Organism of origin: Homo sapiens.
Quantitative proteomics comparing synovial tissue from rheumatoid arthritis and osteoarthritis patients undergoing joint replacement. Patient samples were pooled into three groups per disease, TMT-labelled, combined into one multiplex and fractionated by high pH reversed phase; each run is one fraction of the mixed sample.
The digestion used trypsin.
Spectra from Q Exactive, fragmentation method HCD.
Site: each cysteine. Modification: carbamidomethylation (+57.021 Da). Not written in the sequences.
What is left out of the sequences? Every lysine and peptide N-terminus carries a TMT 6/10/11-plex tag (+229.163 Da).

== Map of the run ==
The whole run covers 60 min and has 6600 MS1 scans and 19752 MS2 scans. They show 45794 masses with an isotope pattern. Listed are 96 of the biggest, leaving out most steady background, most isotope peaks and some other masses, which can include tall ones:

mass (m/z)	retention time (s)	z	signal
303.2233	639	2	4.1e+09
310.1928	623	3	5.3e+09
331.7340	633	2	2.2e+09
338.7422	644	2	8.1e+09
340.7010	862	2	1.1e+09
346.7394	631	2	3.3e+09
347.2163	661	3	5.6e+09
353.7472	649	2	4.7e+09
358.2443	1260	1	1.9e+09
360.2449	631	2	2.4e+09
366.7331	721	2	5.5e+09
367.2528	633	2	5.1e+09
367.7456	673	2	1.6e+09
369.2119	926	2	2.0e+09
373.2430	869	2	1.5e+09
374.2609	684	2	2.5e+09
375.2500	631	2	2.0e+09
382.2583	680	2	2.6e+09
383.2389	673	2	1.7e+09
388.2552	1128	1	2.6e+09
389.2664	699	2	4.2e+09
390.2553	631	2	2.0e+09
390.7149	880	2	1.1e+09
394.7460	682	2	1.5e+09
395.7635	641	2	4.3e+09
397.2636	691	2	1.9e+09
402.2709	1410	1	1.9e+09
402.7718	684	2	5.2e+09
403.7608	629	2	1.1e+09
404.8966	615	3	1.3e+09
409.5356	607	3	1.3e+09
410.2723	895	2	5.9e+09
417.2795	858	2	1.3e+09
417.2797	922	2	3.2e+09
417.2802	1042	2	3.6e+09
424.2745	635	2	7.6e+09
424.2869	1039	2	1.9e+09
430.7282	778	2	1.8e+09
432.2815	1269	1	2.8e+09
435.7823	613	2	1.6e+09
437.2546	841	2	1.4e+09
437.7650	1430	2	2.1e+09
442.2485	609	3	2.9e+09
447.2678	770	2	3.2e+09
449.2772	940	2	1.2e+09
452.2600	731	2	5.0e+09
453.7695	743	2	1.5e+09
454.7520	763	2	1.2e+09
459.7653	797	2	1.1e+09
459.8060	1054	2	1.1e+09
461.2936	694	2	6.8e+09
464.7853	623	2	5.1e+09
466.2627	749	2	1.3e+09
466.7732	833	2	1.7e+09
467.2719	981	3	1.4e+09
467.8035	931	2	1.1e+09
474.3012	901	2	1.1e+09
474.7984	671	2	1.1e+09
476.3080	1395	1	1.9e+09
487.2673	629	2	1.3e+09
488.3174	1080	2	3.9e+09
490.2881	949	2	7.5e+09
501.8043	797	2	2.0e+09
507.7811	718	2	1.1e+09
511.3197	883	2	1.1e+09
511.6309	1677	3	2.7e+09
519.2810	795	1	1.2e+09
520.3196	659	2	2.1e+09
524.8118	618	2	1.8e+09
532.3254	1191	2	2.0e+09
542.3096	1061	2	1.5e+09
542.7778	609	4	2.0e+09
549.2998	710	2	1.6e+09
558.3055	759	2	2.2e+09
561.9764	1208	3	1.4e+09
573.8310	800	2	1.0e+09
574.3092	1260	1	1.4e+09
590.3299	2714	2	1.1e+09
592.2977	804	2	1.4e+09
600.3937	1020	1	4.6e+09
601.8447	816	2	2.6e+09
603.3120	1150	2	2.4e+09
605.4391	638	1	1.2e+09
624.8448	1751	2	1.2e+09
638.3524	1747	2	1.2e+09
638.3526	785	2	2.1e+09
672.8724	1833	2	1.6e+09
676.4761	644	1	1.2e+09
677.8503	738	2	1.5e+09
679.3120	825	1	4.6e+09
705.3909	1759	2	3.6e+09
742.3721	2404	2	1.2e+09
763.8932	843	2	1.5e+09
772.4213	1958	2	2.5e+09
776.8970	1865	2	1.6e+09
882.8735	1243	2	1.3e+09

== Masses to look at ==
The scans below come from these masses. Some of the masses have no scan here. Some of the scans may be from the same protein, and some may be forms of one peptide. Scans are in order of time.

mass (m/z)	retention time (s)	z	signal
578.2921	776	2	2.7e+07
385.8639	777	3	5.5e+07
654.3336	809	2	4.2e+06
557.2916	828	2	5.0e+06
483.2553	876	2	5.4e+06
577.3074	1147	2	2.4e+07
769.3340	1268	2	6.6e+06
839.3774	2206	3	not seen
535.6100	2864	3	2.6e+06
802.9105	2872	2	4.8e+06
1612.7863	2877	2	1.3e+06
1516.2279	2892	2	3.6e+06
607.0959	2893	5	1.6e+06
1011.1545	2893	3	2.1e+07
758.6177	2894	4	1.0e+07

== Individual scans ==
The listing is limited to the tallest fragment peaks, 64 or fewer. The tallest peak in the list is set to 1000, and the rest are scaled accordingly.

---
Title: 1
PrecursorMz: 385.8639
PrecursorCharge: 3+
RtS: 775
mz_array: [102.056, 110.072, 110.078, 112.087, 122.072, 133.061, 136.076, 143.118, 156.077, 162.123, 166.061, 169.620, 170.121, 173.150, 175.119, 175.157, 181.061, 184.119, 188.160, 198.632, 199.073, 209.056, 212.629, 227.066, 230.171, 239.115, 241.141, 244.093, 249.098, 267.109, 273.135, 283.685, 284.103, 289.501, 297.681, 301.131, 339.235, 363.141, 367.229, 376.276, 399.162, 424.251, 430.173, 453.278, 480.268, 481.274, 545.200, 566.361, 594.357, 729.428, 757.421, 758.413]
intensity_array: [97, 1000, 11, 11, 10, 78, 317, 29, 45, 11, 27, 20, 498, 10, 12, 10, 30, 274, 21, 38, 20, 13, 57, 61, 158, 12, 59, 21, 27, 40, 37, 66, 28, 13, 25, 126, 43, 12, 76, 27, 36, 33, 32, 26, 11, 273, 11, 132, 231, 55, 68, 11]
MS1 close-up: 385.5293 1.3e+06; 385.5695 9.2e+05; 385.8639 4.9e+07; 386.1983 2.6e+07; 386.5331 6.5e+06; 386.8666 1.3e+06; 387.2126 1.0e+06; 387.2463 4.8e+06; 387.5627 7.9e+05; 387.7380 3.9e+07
Peak labels: y1 +N = 133.061, y3 +HE = 399.162, b1 +H = 367.229, b1^2+ = 184.119, b2 +G = 424.251, b2^2+ = 212.629, b3 +G = 481.274, b3^2+ = 241.141, b4 +L = 594.357, b4^2+ = 297.681, b5 +Y = 757.421, y2-H2O = 244.093, y4-NH3 = 545.200, a1 = 339.235, a3 = 453.278, a4 = 566.361, a5 = 729.428, int(HE-CO) = 239.115, int(HE-H2O) = 249.098, int(HE) = 267.109, int(YH-CO) = 273.135, int(YH) = 301.131, int(YHE) = 430.173, immonium E = 102.056, immonium H = 110.072, immonium Y = 136.076, intact tag = 230.171
Assignment: HGGLYHEN
Assignment confidence: 0.95
Runners-up: n/a
From: Complement factor H (CFH, P08603)

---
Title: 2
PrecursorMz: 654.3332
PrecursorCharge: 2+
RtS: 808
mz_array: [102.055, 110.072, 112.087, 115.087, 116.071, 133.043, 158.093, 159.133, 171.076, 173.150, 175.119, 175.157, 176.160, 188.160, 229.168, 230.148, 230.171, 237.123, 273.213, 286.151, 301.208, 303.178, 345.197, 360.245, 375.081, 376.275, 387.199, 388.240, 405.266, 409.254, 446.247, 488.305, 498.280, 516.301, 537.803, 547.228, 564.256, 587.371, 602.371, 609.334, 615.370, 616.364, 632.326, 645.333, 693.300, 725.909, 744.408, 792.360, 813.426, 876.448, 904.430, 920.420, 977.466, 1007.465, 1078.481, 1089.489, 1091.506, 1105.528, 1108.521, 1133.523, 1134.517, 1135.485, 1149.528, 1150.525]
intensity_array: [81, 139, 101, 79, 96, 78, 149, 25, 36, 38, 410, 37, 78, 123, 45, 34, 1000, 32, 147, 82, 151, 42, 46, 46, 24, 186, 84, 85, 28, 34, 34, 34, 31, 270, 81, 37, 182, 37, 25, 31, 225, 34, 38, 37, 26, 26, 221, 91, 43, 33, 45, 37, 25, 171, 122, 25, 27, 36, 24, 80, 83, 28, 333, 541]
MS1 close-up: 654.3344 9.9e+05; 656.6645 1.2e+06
Peak labels: y1 +R = 175.119, y3 +GA = 303.178, y5 +CT = 564.256, y6 +E = 693.300, y7 +V = 792.360, y8 +Q = 920.420, y9 +S = 1007.465, b1 +A = 301.208, b2 +S = 388.240, b3 +Q = 516.301, b4 +V = 615.370, b5 +E = 744.408, b6 +C = 904.430, b9 +TGA = 1133.523, y1-NH3 = 158.093, y3-NH3 = 286.151, y4-NH3 = 387.199, y5-NH3 = 547.228, b3-H2O = 498.280, a1 = 273.213, a2 = 360.245, a3 = 488.305, a4 = 587.371, a6 = 876.448, precursor-H2O^2+ = 645.333, immonium E = 102.055, immonium R-NH3 = 112.087, immonium C(cam) = 133.043, intact tag = 230.171, b9 13C = 1134.517
Assignment: ASQVECTGAR
Assignment confidence: 0.99
Runners-up: n/a
From: Leucine-rich repeat-containing protein 15 (LRRC15, Q8TF66)

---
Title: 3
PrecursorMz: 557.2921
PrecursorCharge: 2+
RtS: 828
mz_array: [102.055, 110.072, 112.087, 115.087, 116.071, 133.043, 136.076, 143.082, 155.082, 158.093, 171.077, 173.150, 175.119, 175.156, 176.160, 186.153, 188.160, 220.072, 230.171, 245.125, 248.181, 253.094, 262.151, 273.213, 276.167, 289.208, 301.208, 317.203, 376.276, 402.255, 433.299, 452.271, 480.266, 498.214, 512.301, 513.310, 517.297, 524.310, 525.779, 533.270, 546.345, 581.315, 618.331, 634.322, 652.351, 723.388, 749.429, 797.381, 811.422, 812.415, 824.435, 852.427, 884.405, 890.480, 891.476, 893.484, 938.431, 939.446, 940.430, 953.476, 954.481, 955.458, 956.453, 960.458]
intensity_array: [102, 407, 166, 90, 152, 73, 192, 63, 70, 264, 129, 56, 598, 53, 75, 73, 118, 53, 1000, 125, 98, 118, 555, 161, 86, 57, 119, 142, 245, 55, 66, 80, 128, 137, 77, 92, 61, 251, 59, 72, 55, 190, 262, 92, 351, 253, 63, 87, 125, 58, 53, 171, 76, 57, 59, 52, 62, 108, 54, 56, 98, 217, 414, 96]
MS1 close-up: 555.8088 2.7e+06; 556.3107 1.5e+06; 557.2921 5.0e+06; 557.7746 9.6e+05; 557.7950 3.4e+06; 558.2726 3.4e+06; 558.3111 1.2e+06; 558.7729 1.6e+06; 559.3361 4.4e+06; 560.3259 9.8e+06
Peak labels: y1 +R = 175.119, y2 +S = 262.151, y5 +AAE = 533.270, y6 +T = 634.322, y7 +Y = 797.381, b1 +S = 317.203, b2 +Y = 480.266, b3 +T = 581.315, b4 +A = 652.351, b5 +A = 723.388, b6 +E = 852.427, y1-NH3 = 158.093, y2-NH3 = 245.125, a1 = 289.208, a2 = 452.271, a6 = 824.435, immonium E = 102.055, immonium R-NH3 = 112.087, immonium Y = 136.076, intact tag = 230.171
Assignment: SYTAAESR
Assignment confidence: 0.99
Runners-up: n/a
From: Rho GTPase-activating protein 4 (ARHGAP4, P98171)

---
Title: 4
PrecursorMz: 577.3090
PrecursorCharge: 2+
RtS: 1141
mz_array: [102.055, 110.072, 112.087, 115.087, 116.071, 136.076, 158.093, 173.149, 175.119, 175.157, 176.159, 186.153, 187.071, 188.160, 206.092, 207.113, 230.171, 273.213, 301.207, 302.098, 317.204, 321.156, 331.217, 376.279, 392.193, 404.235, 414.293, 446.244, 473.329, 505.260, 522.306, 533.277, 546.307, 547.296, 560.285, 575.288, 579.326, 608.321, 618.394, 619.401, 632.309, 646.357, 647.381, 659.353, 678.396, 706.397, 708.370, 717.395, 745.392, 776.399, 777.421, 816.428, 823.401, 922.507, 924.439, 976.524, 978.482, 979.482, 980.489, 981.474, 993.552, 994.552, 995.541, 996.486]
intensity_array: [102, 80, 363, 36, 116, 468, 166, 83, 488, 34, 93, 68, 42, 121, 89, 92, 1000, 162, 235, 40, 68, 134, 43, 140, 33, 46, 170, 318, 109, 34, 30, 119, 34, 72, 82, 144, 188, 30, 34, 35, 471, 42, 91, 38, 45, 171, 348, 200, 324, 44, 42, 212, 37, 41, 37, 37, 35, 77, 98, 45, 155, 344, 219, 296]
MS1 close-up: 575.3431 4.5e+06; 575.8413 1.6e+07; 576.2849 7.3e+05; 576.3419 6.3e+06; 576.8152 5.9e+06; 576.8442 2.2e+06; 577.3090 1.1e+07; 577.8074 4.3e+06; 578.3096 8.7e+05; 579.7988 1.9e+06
Peak labels: y1 +R = 175.119, y4 +IAY = 522.306, y5 +G = 579.326, y6 +E = 708.370, y7 +D = 823.401, b1 +T = 331.217, b2 +D = 446.244, b3 +E = 575.288, b4 +G = 632.309, b5 +I = 745.392, b6 +A = 816.428, b7 +Y = 979.482, y1-NH3 = 158.093, y2-NH3 = 321.156, y3-NH3 = 392.193, a3 = 547.296, a5 = 717.395, int(DEG) = 302.098, immonium E = 102.055, immonium R-NH3 = 112.087, immonium Y = 136.076, intact tag = 230.171
Assignment: TDEGIAYR
Assignment confidence: 0.99
Runners-up: n/a
From: Peroxiredoxin-2 (PRDX2, P32119)

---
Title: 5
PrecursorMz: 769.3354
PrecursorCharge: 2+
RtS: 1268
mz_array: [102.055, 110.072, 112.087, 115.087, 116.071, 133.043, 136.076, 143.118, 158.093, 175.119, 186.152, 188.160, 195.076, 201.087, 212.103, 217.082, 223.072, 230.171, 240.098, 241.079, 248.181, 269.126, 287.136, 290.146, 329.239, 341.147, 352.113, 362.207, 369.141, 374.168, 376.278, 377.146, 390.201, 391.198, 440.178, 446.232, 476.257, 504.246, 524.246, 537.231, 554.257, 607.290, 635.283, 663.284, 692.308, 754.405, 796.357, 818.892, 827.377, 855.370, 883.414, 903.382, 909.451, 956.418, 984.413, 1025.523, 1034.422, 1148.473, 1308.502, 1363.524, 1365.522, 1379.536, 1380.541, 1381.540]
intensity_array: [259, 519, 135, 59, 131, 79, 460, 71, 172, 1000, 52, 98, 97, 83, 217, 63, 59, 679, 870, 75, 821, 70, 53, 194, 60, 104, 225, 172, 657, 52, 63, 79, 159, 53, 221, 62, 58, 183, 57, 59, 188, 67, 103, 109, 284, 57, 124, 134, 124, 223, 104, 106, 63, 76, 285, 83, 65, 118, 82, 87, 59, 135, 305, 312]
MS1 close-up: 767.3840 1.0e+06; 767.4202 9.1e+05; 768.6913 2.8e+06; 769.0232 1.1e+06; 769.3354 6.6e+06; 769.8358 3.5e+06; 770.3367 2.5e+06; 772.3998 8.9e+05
Peak labels: y1 +R = 175.119, y3 +SE = 391.198, y4 +Y = 554.257, y7 +GYE = 903.382, y8 +M = 1034.422, y9 +N = 1148.473, b1 +C = 390.201, b2 +N = 504.246, b3 +M = 635.283, b4 +G = 692.308, b5 +Y = 855.370, b6 +E = 984.413, y1-NH3 = 158.093, y2-NH3 = 287.136, y3-NH3 = 374.168, y4-NH3 = 537.231, a1 = 362.207, a2 = 476.257, a3 = 607.290, a5 = 827.377, a6 = 956.418, immonium E = 102.055, immonium R-NH3 = 112.087, immonium C(cam) = 133.043, immonium Y = 136.076, intact tag = 230.171
Assignment: CNMGYEYSER
Assignment confidence: 0.99
Runners-up: n/a
From: Complement factor H (CFH, P08603)

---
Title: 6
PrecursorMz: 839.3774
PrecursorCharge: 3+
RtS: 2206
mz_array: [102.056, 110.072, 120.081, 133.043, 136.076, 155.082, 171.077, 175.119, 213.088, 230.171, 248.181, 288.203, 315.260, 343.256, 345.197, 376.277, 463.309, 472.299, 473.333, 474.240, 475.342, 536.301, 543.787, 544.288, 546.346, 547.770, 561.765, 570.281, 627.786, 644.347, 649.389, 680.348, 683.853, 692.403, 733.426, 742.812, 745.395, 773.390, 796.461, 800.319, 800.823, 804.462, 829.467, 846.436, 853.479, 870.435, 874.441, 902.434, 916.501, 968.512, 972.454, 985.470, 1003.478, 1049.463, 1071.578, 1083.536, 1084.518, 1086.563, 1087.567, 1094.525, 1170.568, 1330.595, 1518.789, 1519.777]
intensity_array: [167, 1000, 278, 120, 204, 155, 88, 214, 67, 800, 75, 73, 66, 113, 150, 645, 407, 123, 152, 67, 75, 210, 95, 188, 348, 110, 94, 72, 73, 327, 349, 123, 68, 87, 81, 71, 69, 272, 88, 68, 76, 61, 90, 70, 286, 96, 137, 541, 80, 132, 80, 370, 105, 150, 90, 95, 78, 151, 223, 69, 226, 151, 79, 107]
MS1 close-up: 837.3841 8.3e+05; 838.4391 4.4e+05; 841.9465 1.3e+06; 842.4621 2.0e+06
Peak labels: y1 +K = 376.277, y2 +S = 463.309, y3 +W = 649.389, y4 +F = 796.461, y5 +G = 853.479, y6 +D = 968.512, y7 +D = 1083.536, y8 +S = 1170.568, y9 +C = 1330.595, b1 +I = 343.256, b2 +E = 472.299, b4 +GD = 644.347, b5 +E = 773.390, b6 +E = 902.434, b7 +M(ox) = 1049.463, b7-CH4SO = 985.470, a1 = 315.260, a5 = 745.395, a6 = 874.441, immonium E = 102.056, immonium H = 110.072, immonium F = 120.081, immonium C(cam) = 133.043, intact tag = 230.171
Assignment: IEGDEEM(ox)HCSDDGFWSK
Assignment confidence: 0.99
Runners-up: n/a
From: Complement factor H (CFH, P08603)

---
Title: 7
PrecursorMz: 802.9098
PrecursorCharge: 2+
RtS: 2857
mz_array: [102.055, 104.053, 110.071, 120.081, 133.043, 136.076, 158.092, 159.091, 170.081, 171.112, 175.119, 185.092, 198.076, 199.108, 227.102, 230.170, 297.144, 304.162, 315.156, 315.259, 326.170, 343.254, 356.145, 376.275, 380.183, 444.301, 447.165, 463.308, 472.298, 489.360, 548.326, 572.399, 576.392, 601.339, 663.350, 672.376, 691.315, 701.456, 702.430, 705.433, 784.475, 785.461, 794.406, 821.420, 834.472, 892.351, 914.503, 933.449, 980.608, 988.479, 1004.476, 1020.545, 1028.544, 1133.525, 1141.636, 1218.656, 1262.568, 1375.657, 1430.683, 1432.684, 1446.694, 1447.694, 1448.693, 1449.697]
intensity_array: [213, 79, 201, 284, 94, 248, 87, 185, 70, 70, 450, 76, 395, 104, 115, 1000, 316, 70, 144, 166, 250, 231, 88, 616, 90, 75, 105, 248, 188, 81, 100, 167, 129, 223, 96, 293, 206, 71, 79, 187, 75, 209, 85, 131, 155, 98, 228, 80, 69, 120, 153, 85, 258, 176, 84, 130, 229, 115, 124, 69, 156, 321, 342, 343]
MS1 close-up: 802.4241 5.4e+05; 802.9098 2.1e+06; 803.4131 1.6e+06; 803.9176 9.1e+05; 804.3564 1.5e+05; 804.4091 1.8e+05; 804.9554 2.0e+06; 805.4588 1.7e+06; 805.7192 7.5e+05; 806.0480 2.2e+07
Peak labels: y1 +R = 175.119, y2 +E = 304.162, y5 +NLC = 691.315, y7 +LE = 933.449, y8 +A = 1004.476, y9 +E = 1133.525, y10 +E = 1262.568, b1 +L = 343.254, b2 +E = 472.298, b3 +E = 601.339, b4 +A = 672.376, b5 +L = 785.461, b6 +E = 914.503, b7 +N = 1028.544, b8 +L = 1141.636, y1-NH3 = 158.092, y3-NH3 = 447.165, a1 = 315.259, a2 = 444.301, precursor-NH3^2+ = 794.406, immonium E = 102.055, immonium C(cam) = 133.043, intact tag = 230.170
Assignment: LEEALENLCER
Assignment confidence: 0.99
Runners-up: n/a
From: Protein canopy homolog 4 (CNPY4, Q8N129)

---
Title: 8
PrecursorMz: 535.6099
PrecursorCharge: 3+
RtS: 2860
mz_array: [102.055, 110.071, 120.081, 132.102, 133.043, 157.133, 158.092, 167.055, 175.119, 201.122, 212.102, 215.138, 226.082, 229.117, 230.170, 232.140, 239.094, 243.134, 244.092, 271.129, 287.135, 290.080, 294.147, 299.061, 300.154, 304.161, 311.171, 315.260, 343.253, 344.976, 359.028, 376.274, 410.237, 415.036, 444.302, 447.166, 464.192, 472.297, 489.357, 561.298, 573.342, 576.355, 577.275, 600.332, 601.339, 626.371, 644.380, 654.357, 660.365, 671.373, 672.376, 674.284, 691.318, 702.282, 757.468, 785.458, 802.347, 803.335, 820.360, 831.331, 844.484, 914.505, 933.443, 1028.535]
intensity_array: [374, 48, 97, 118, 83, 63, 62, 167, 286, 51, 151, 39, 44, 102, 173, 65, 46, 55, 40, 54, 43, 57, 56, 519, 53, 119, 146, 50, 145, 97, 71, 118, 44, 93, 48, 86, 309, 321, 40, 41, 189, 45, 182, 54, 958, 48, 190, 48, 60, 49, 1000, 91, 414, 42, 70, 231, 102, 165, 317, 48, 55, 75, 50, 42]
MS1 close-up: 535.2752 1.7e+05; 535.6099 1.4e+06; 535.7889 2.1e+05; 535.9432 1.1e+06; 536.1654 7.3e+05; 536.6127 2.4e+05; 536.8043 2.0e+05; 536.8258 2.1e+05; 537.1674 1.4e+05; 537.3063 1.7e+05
Same neutral mass as scan 7, in a different charge state and at about the same time. Recurring here: scan 7's b4, b5, b6, b7, y1, y2, y5 and y7.
Peak labels: y1 +R = 175.119, y2 +E = 304.161, y3 +C = 464.192, y4 +L = 577.275, y5 +N = 691.318, y6 +E = 820.360, y7 +L = 933.443, b1 +L = 343.253, b2 +E = 472.297, b3 +E = 601.339, b4 +A = 672.376, b5 +L = 785.458, b6 +E = 914.505, b7 +N = 1028.535, y1-NH3 = 158.092, y2-NH3 = 287.135, y3-NH3 = 447.166, y6-H2O = 802.347, y6-NH3 = 803.335, a1 = 315.260, a2 = 444.302, a3 = 573.342, a4 = 644.380, a5 = 757.468, int(LE-CO) = 215.138, int(EN-H2O) = 226.082, int(LE) = 243.134, int(EN) = 244.092, int(CE) = 290.080, immonium E = 102.055, immonium C(cam) = 133.043, intact tag = 230.170
Assignment: LEEALENLCER
Assignment confidence: 0.99
Runners-up: n/a
From: Protein canopy homolog 4 (CNPY4, Q8N129)

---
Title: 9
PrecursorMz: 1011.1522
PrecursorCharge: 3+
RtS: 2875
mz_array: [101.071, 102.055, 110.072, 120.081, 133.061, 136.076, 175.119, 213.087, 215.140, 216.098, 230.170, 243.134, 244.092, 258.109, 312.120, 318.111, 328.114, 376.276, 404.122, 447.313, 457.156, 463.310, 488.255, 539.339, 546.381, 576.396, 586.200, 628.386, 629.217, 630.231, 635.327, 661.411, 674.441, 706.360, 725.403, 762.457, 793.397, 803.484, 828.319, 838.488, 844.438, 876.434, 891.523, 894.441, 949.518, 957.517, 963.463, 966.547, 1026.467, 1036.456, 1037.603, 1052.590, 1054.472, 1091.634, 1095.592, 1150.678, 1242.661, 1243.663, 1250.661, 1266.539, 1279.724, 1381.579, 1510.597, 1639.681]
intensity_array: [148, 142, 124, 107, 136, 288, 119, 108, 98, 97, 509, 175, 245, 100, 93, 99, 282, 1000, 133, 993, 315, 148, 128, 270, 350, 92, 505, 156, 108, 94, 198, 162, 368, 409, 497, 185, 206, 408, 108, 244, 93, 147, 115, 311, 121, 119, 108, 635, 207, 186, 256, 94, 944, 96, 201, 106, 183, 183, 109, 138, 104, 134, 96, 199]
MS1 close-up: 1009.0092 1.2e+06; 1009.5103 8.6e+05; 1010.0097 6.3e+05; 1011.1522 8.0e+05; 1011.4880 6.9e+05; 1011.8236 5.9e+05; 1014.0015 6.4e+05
Peak labels: y1 +K = 376.276, y2 +A = 447.313, y3 +V = 546.381, y4 +Q = 674.441, y5 +E = 803.484, y6 +Y = 966.547, y8 +LA = 1150.678, y9 +E = 1279.724, b2 +EE = 488.255, b3 +F = 635.327, b4 +A = 706.360, b5 +S = 793.397, b6 +T = 894.441, b7 +C = 1054.472, b9 +PD = 1266.539, b10 +D = 1381.579, b12 +EE = 1639.681, y6-NH3 = 949.518, b6-H2O = 876.434, b7-H2O = 1036.456, int(PD) = 213.087, int(EI-CO) = 215.140, int(EI) = 243.134, int(EQ) = 258.109, int(PDD) = 328.114, int(PDDE) = 457.156, int(PDDEE) = 586.200, immonium Q = 101.071, immonium E = 102.055, immonium F = 120.081, immonium Y = 136.076, intact tag = 230.170
Assignment: EEFASTCPDDEEIELAYEQVAK
Assignment confidence: 0.99
Runners-up: n/a
From: Chloride intracellular channel protein 1 (CLIC1, O00299)

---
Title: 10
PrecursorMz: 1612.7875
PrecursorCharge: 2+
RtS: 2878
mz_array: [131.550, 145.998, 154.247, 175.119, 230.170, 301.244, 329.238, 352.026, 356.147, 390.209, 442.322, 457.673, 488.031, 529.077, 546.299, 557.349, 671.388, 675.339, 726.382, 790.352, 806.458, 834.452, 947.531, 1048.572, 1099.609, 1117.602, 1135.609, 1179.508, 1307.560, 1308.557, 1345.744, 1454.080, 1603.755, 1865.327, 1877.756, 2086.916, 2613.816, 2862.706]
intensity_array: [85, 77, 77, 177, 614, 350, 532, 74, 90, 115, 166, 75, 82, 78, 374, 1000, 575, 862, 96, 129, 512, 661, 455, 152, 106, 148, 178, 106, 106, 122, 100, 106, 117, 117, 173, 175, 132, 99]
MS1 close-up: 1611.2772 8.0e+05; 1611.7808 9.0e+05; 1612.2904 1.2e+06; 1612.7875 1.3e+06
Peak labels: y1 +R = 175.119, y3 +SQ = 390.209, y5 +GV = 546.299, y6 +E = 675.339, y7 +D = 790.352, y12 = 1307.560, y19 = 2086.916, b1 +V = 329.238, b2 +L = 442.322, b3 +D = 557.349, b4 +N = 671.388, b5 +Y = 834.452, b6 +L = 947.531, b7 +T = 1048.572, b8 +S = 1135.609, b10 +PL = 1345.744, b8-H2O = 1117.602, a1 = 301.244, a5 = 806.458, intact tag = 230.170, y12 13C = 1308.557
Assignment: VLDNYLTSPLPEEVDETSAEDEGVSQR via the M+3 peak
Assignment confidence: 0.99
Runners-up: n/a
From: Chloride intracellular channel protein 1 (CLIC1, O00299)

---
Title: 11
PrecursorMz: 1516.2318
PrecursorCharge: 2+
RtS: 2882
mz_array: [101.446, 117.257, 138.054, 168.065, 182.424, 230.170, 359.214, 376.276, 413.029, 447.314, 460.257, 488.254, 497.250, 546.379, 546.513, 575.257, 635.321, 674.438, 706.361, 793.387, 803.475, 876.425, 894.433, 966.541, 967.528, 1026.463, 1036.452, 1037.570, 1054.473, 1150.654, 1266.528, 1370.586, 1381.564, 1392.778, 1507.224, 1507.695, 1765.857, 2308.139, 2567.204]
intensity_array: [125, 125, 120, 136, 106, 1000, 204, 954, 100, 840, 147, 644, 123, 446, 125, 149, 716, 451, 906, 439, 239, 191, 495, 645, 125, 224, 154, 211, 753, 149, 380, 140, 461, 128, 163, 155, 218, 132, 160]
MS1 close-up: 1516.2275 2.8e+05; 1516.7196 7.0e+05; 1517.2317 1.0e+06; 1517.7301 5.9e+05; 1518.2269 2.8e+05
Same neutral mass as scan 9, in a different charge state and at about the same time. Shared peaks include that scan's b10, y1, y2, y3, y4, y5, y6 and y8.
Peak labels: y1 +K = 376.276, y2 +A = 447.314, y3 +V = 546.379, y4 +Q = 674.438, y5 +E = 803.475, y6 +Y = 966.541, y7 +A = 1037.570, y8 +L = 1150.654, y10 +IE = 1392.778, b1 +E = 359.214, b2 +E = 488.254, b3 +F = 635.321, b4 +A = 706.361, b5 +S = 793.387, b6 +T = 894.433, b7 +C = 1054.473, b9 +PD = 1266.528, b10 +D = 1381.564, b6-H2O = 876.425, b7-H2O = 1036.452, a2 = 460.257, precursor-H2O^2+ = 1507.224, precursor-NH3^2+ = 1507.695, intact tag = 230.170
Assignment: EEFASTCPDDEEIELAYEQVAK
Assignment confidence: 0.99
Runners-up: n/a
From: Chloride intracellular channel protein 1 (CLIC1, O00299)

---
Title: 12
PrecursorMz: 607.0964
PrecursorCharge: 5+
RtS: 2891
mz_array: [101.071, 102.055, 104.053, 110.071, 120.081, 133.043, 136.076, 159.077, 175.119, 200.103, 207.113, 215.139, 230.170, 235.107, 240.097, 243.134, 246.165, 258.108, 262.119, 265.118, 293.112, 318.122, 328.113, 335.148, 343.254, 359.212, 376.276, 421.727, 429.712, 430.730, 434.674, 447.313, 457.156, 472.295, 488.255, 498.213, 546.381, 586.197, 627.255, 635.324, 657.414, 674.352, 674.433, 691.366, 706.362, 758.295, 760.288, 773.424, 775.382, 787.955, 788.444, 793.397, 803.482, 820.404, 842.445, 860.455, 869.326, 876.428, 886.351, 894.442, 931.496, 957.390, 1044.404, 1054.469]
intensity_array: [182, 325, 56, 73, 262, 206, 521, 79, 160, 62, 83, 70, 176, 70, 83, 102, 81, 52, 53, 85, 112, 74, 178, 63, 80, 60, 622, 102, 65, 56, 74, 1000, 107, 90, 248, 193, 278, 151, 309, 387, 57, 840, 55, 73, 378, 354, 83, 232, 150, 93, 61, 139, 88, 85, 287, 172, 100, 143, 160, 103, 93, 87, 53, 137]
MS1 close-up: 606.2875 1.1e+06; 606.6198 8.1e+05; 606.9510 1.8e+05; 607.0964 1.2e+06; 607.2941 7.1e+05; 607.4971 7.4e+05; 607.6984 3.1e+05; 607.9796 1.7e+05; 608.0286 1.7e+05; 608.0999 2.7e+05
The same neutral mass as scan 11, at another charge and at about the same time. Shared peaks include scan 11's b5, b6, b7, y1, y2, y3, y4 and y5.
Peak labels: y1 +K = 376.276, y2 +A = 447.313, y3 +V = 546.381, y4 +Q = 674.433, y5 +E = 803.482, b1 +E = 359.212, b2 +E = 488.255, b3 +F = 635.324, b4 +A = 706.362, b5 +S = 793.397, b6 +T = 894.442, b7 +C = 1054.469, y4-NH3 = 657.414, b5-H2O = 775.382, b6-H2O = 876.428, int(AS) = 159.077, int(AY-CO) = 207.113, int(EI-CO) = 215.139, int(AY) = 235.107, int(EQ-H2O) = 240.097, int(EI) = 243.134, int(EQ) = 258.108, int(YE-CO) = 265.118, int(YE) = 293.112, int(PDD) = 328.113, int(PDDE) = 457.156, int(PDDEE) = 586.197, immonium Q = 101.071, immonium E = 102.055, immonium F = 120.081, immonium C(cam) = 133.043, immonium Y = 136.076, intact tag = 230.170
Assignment: EEFASTCPDDEEIELAYEQVAK
Assignment confidence: 0.99
Runners-up: n/a
From: Chloride intracellular channel protein 1 (CLIC1, O00299)
Probably co-isolated: LESDVSAQMEYCR/3 at m/z 606.28, with y1 = 175.119, y2 = 335.148, b2 = 472.295, y3 = 498.213, y4 = 627.255, b4 = 674.352, y5 = 758.295, b5 = 773.424, b6 = 860.455, y6 = 886.351, b7 = 931.496, y7 = 957.390

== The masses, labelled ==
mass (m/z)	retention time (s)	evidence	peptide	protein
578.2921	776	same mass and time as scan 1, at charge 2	HGGLYHEN	CFH
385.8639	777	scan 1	HGGLYHEN	CFH
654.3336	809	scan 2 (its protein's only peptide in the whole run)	ASQVECTGAR	LRRC15 (rests on one peptide)
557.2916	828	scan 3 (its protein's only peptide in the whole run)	SYTAAESR	ARHGAP4 (rests on one peptide)
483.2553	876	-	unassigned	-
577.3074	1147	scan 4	TDEGIAYR	PRDX2
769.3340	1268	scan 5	CNMGYEYSER	CFH
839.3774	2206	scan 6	IEGDEEM(ox)HCSDDGFWSK	CFH
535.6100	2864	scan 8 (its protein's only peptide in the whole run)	LEEALENLCER	CNPY4 (rests on one peptide)
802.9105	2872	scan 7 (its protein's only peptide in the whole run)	LEEALENLCER	CNPY4 (rests on one peptide)
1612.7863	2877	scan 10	VLDNYLTSPLPEEVDETSAEDEGVSQR via the M+3 peak	CLIC1
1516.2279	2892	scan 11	EEFASTCPDDEEIELAYEQVAK	CLIC1
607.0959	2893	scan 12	EEFASTCPDDEEIELAYEQVAK	CLIC1
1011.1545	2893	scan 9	EEFASTCPDDEEIELAYEQVAK	CLIC1
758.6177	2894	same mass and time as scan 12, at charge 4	EEFASTCPDDEEIELAYEQVAK	CLIC1

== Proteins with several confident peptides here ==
- Scans 1, 5 and 6: 3 peptides of Complement factor H (CFH, P08603). These scans cover residues 184-200, 237-246 and 332-339 of its 1231 residues.
- Scans 9, 10, 11 and 12: 2 peptides of Chloride intracellular channel protein 1 (CLIC1, O00299). These scans cover residues 139-165 and 217-238 of its 241 residues.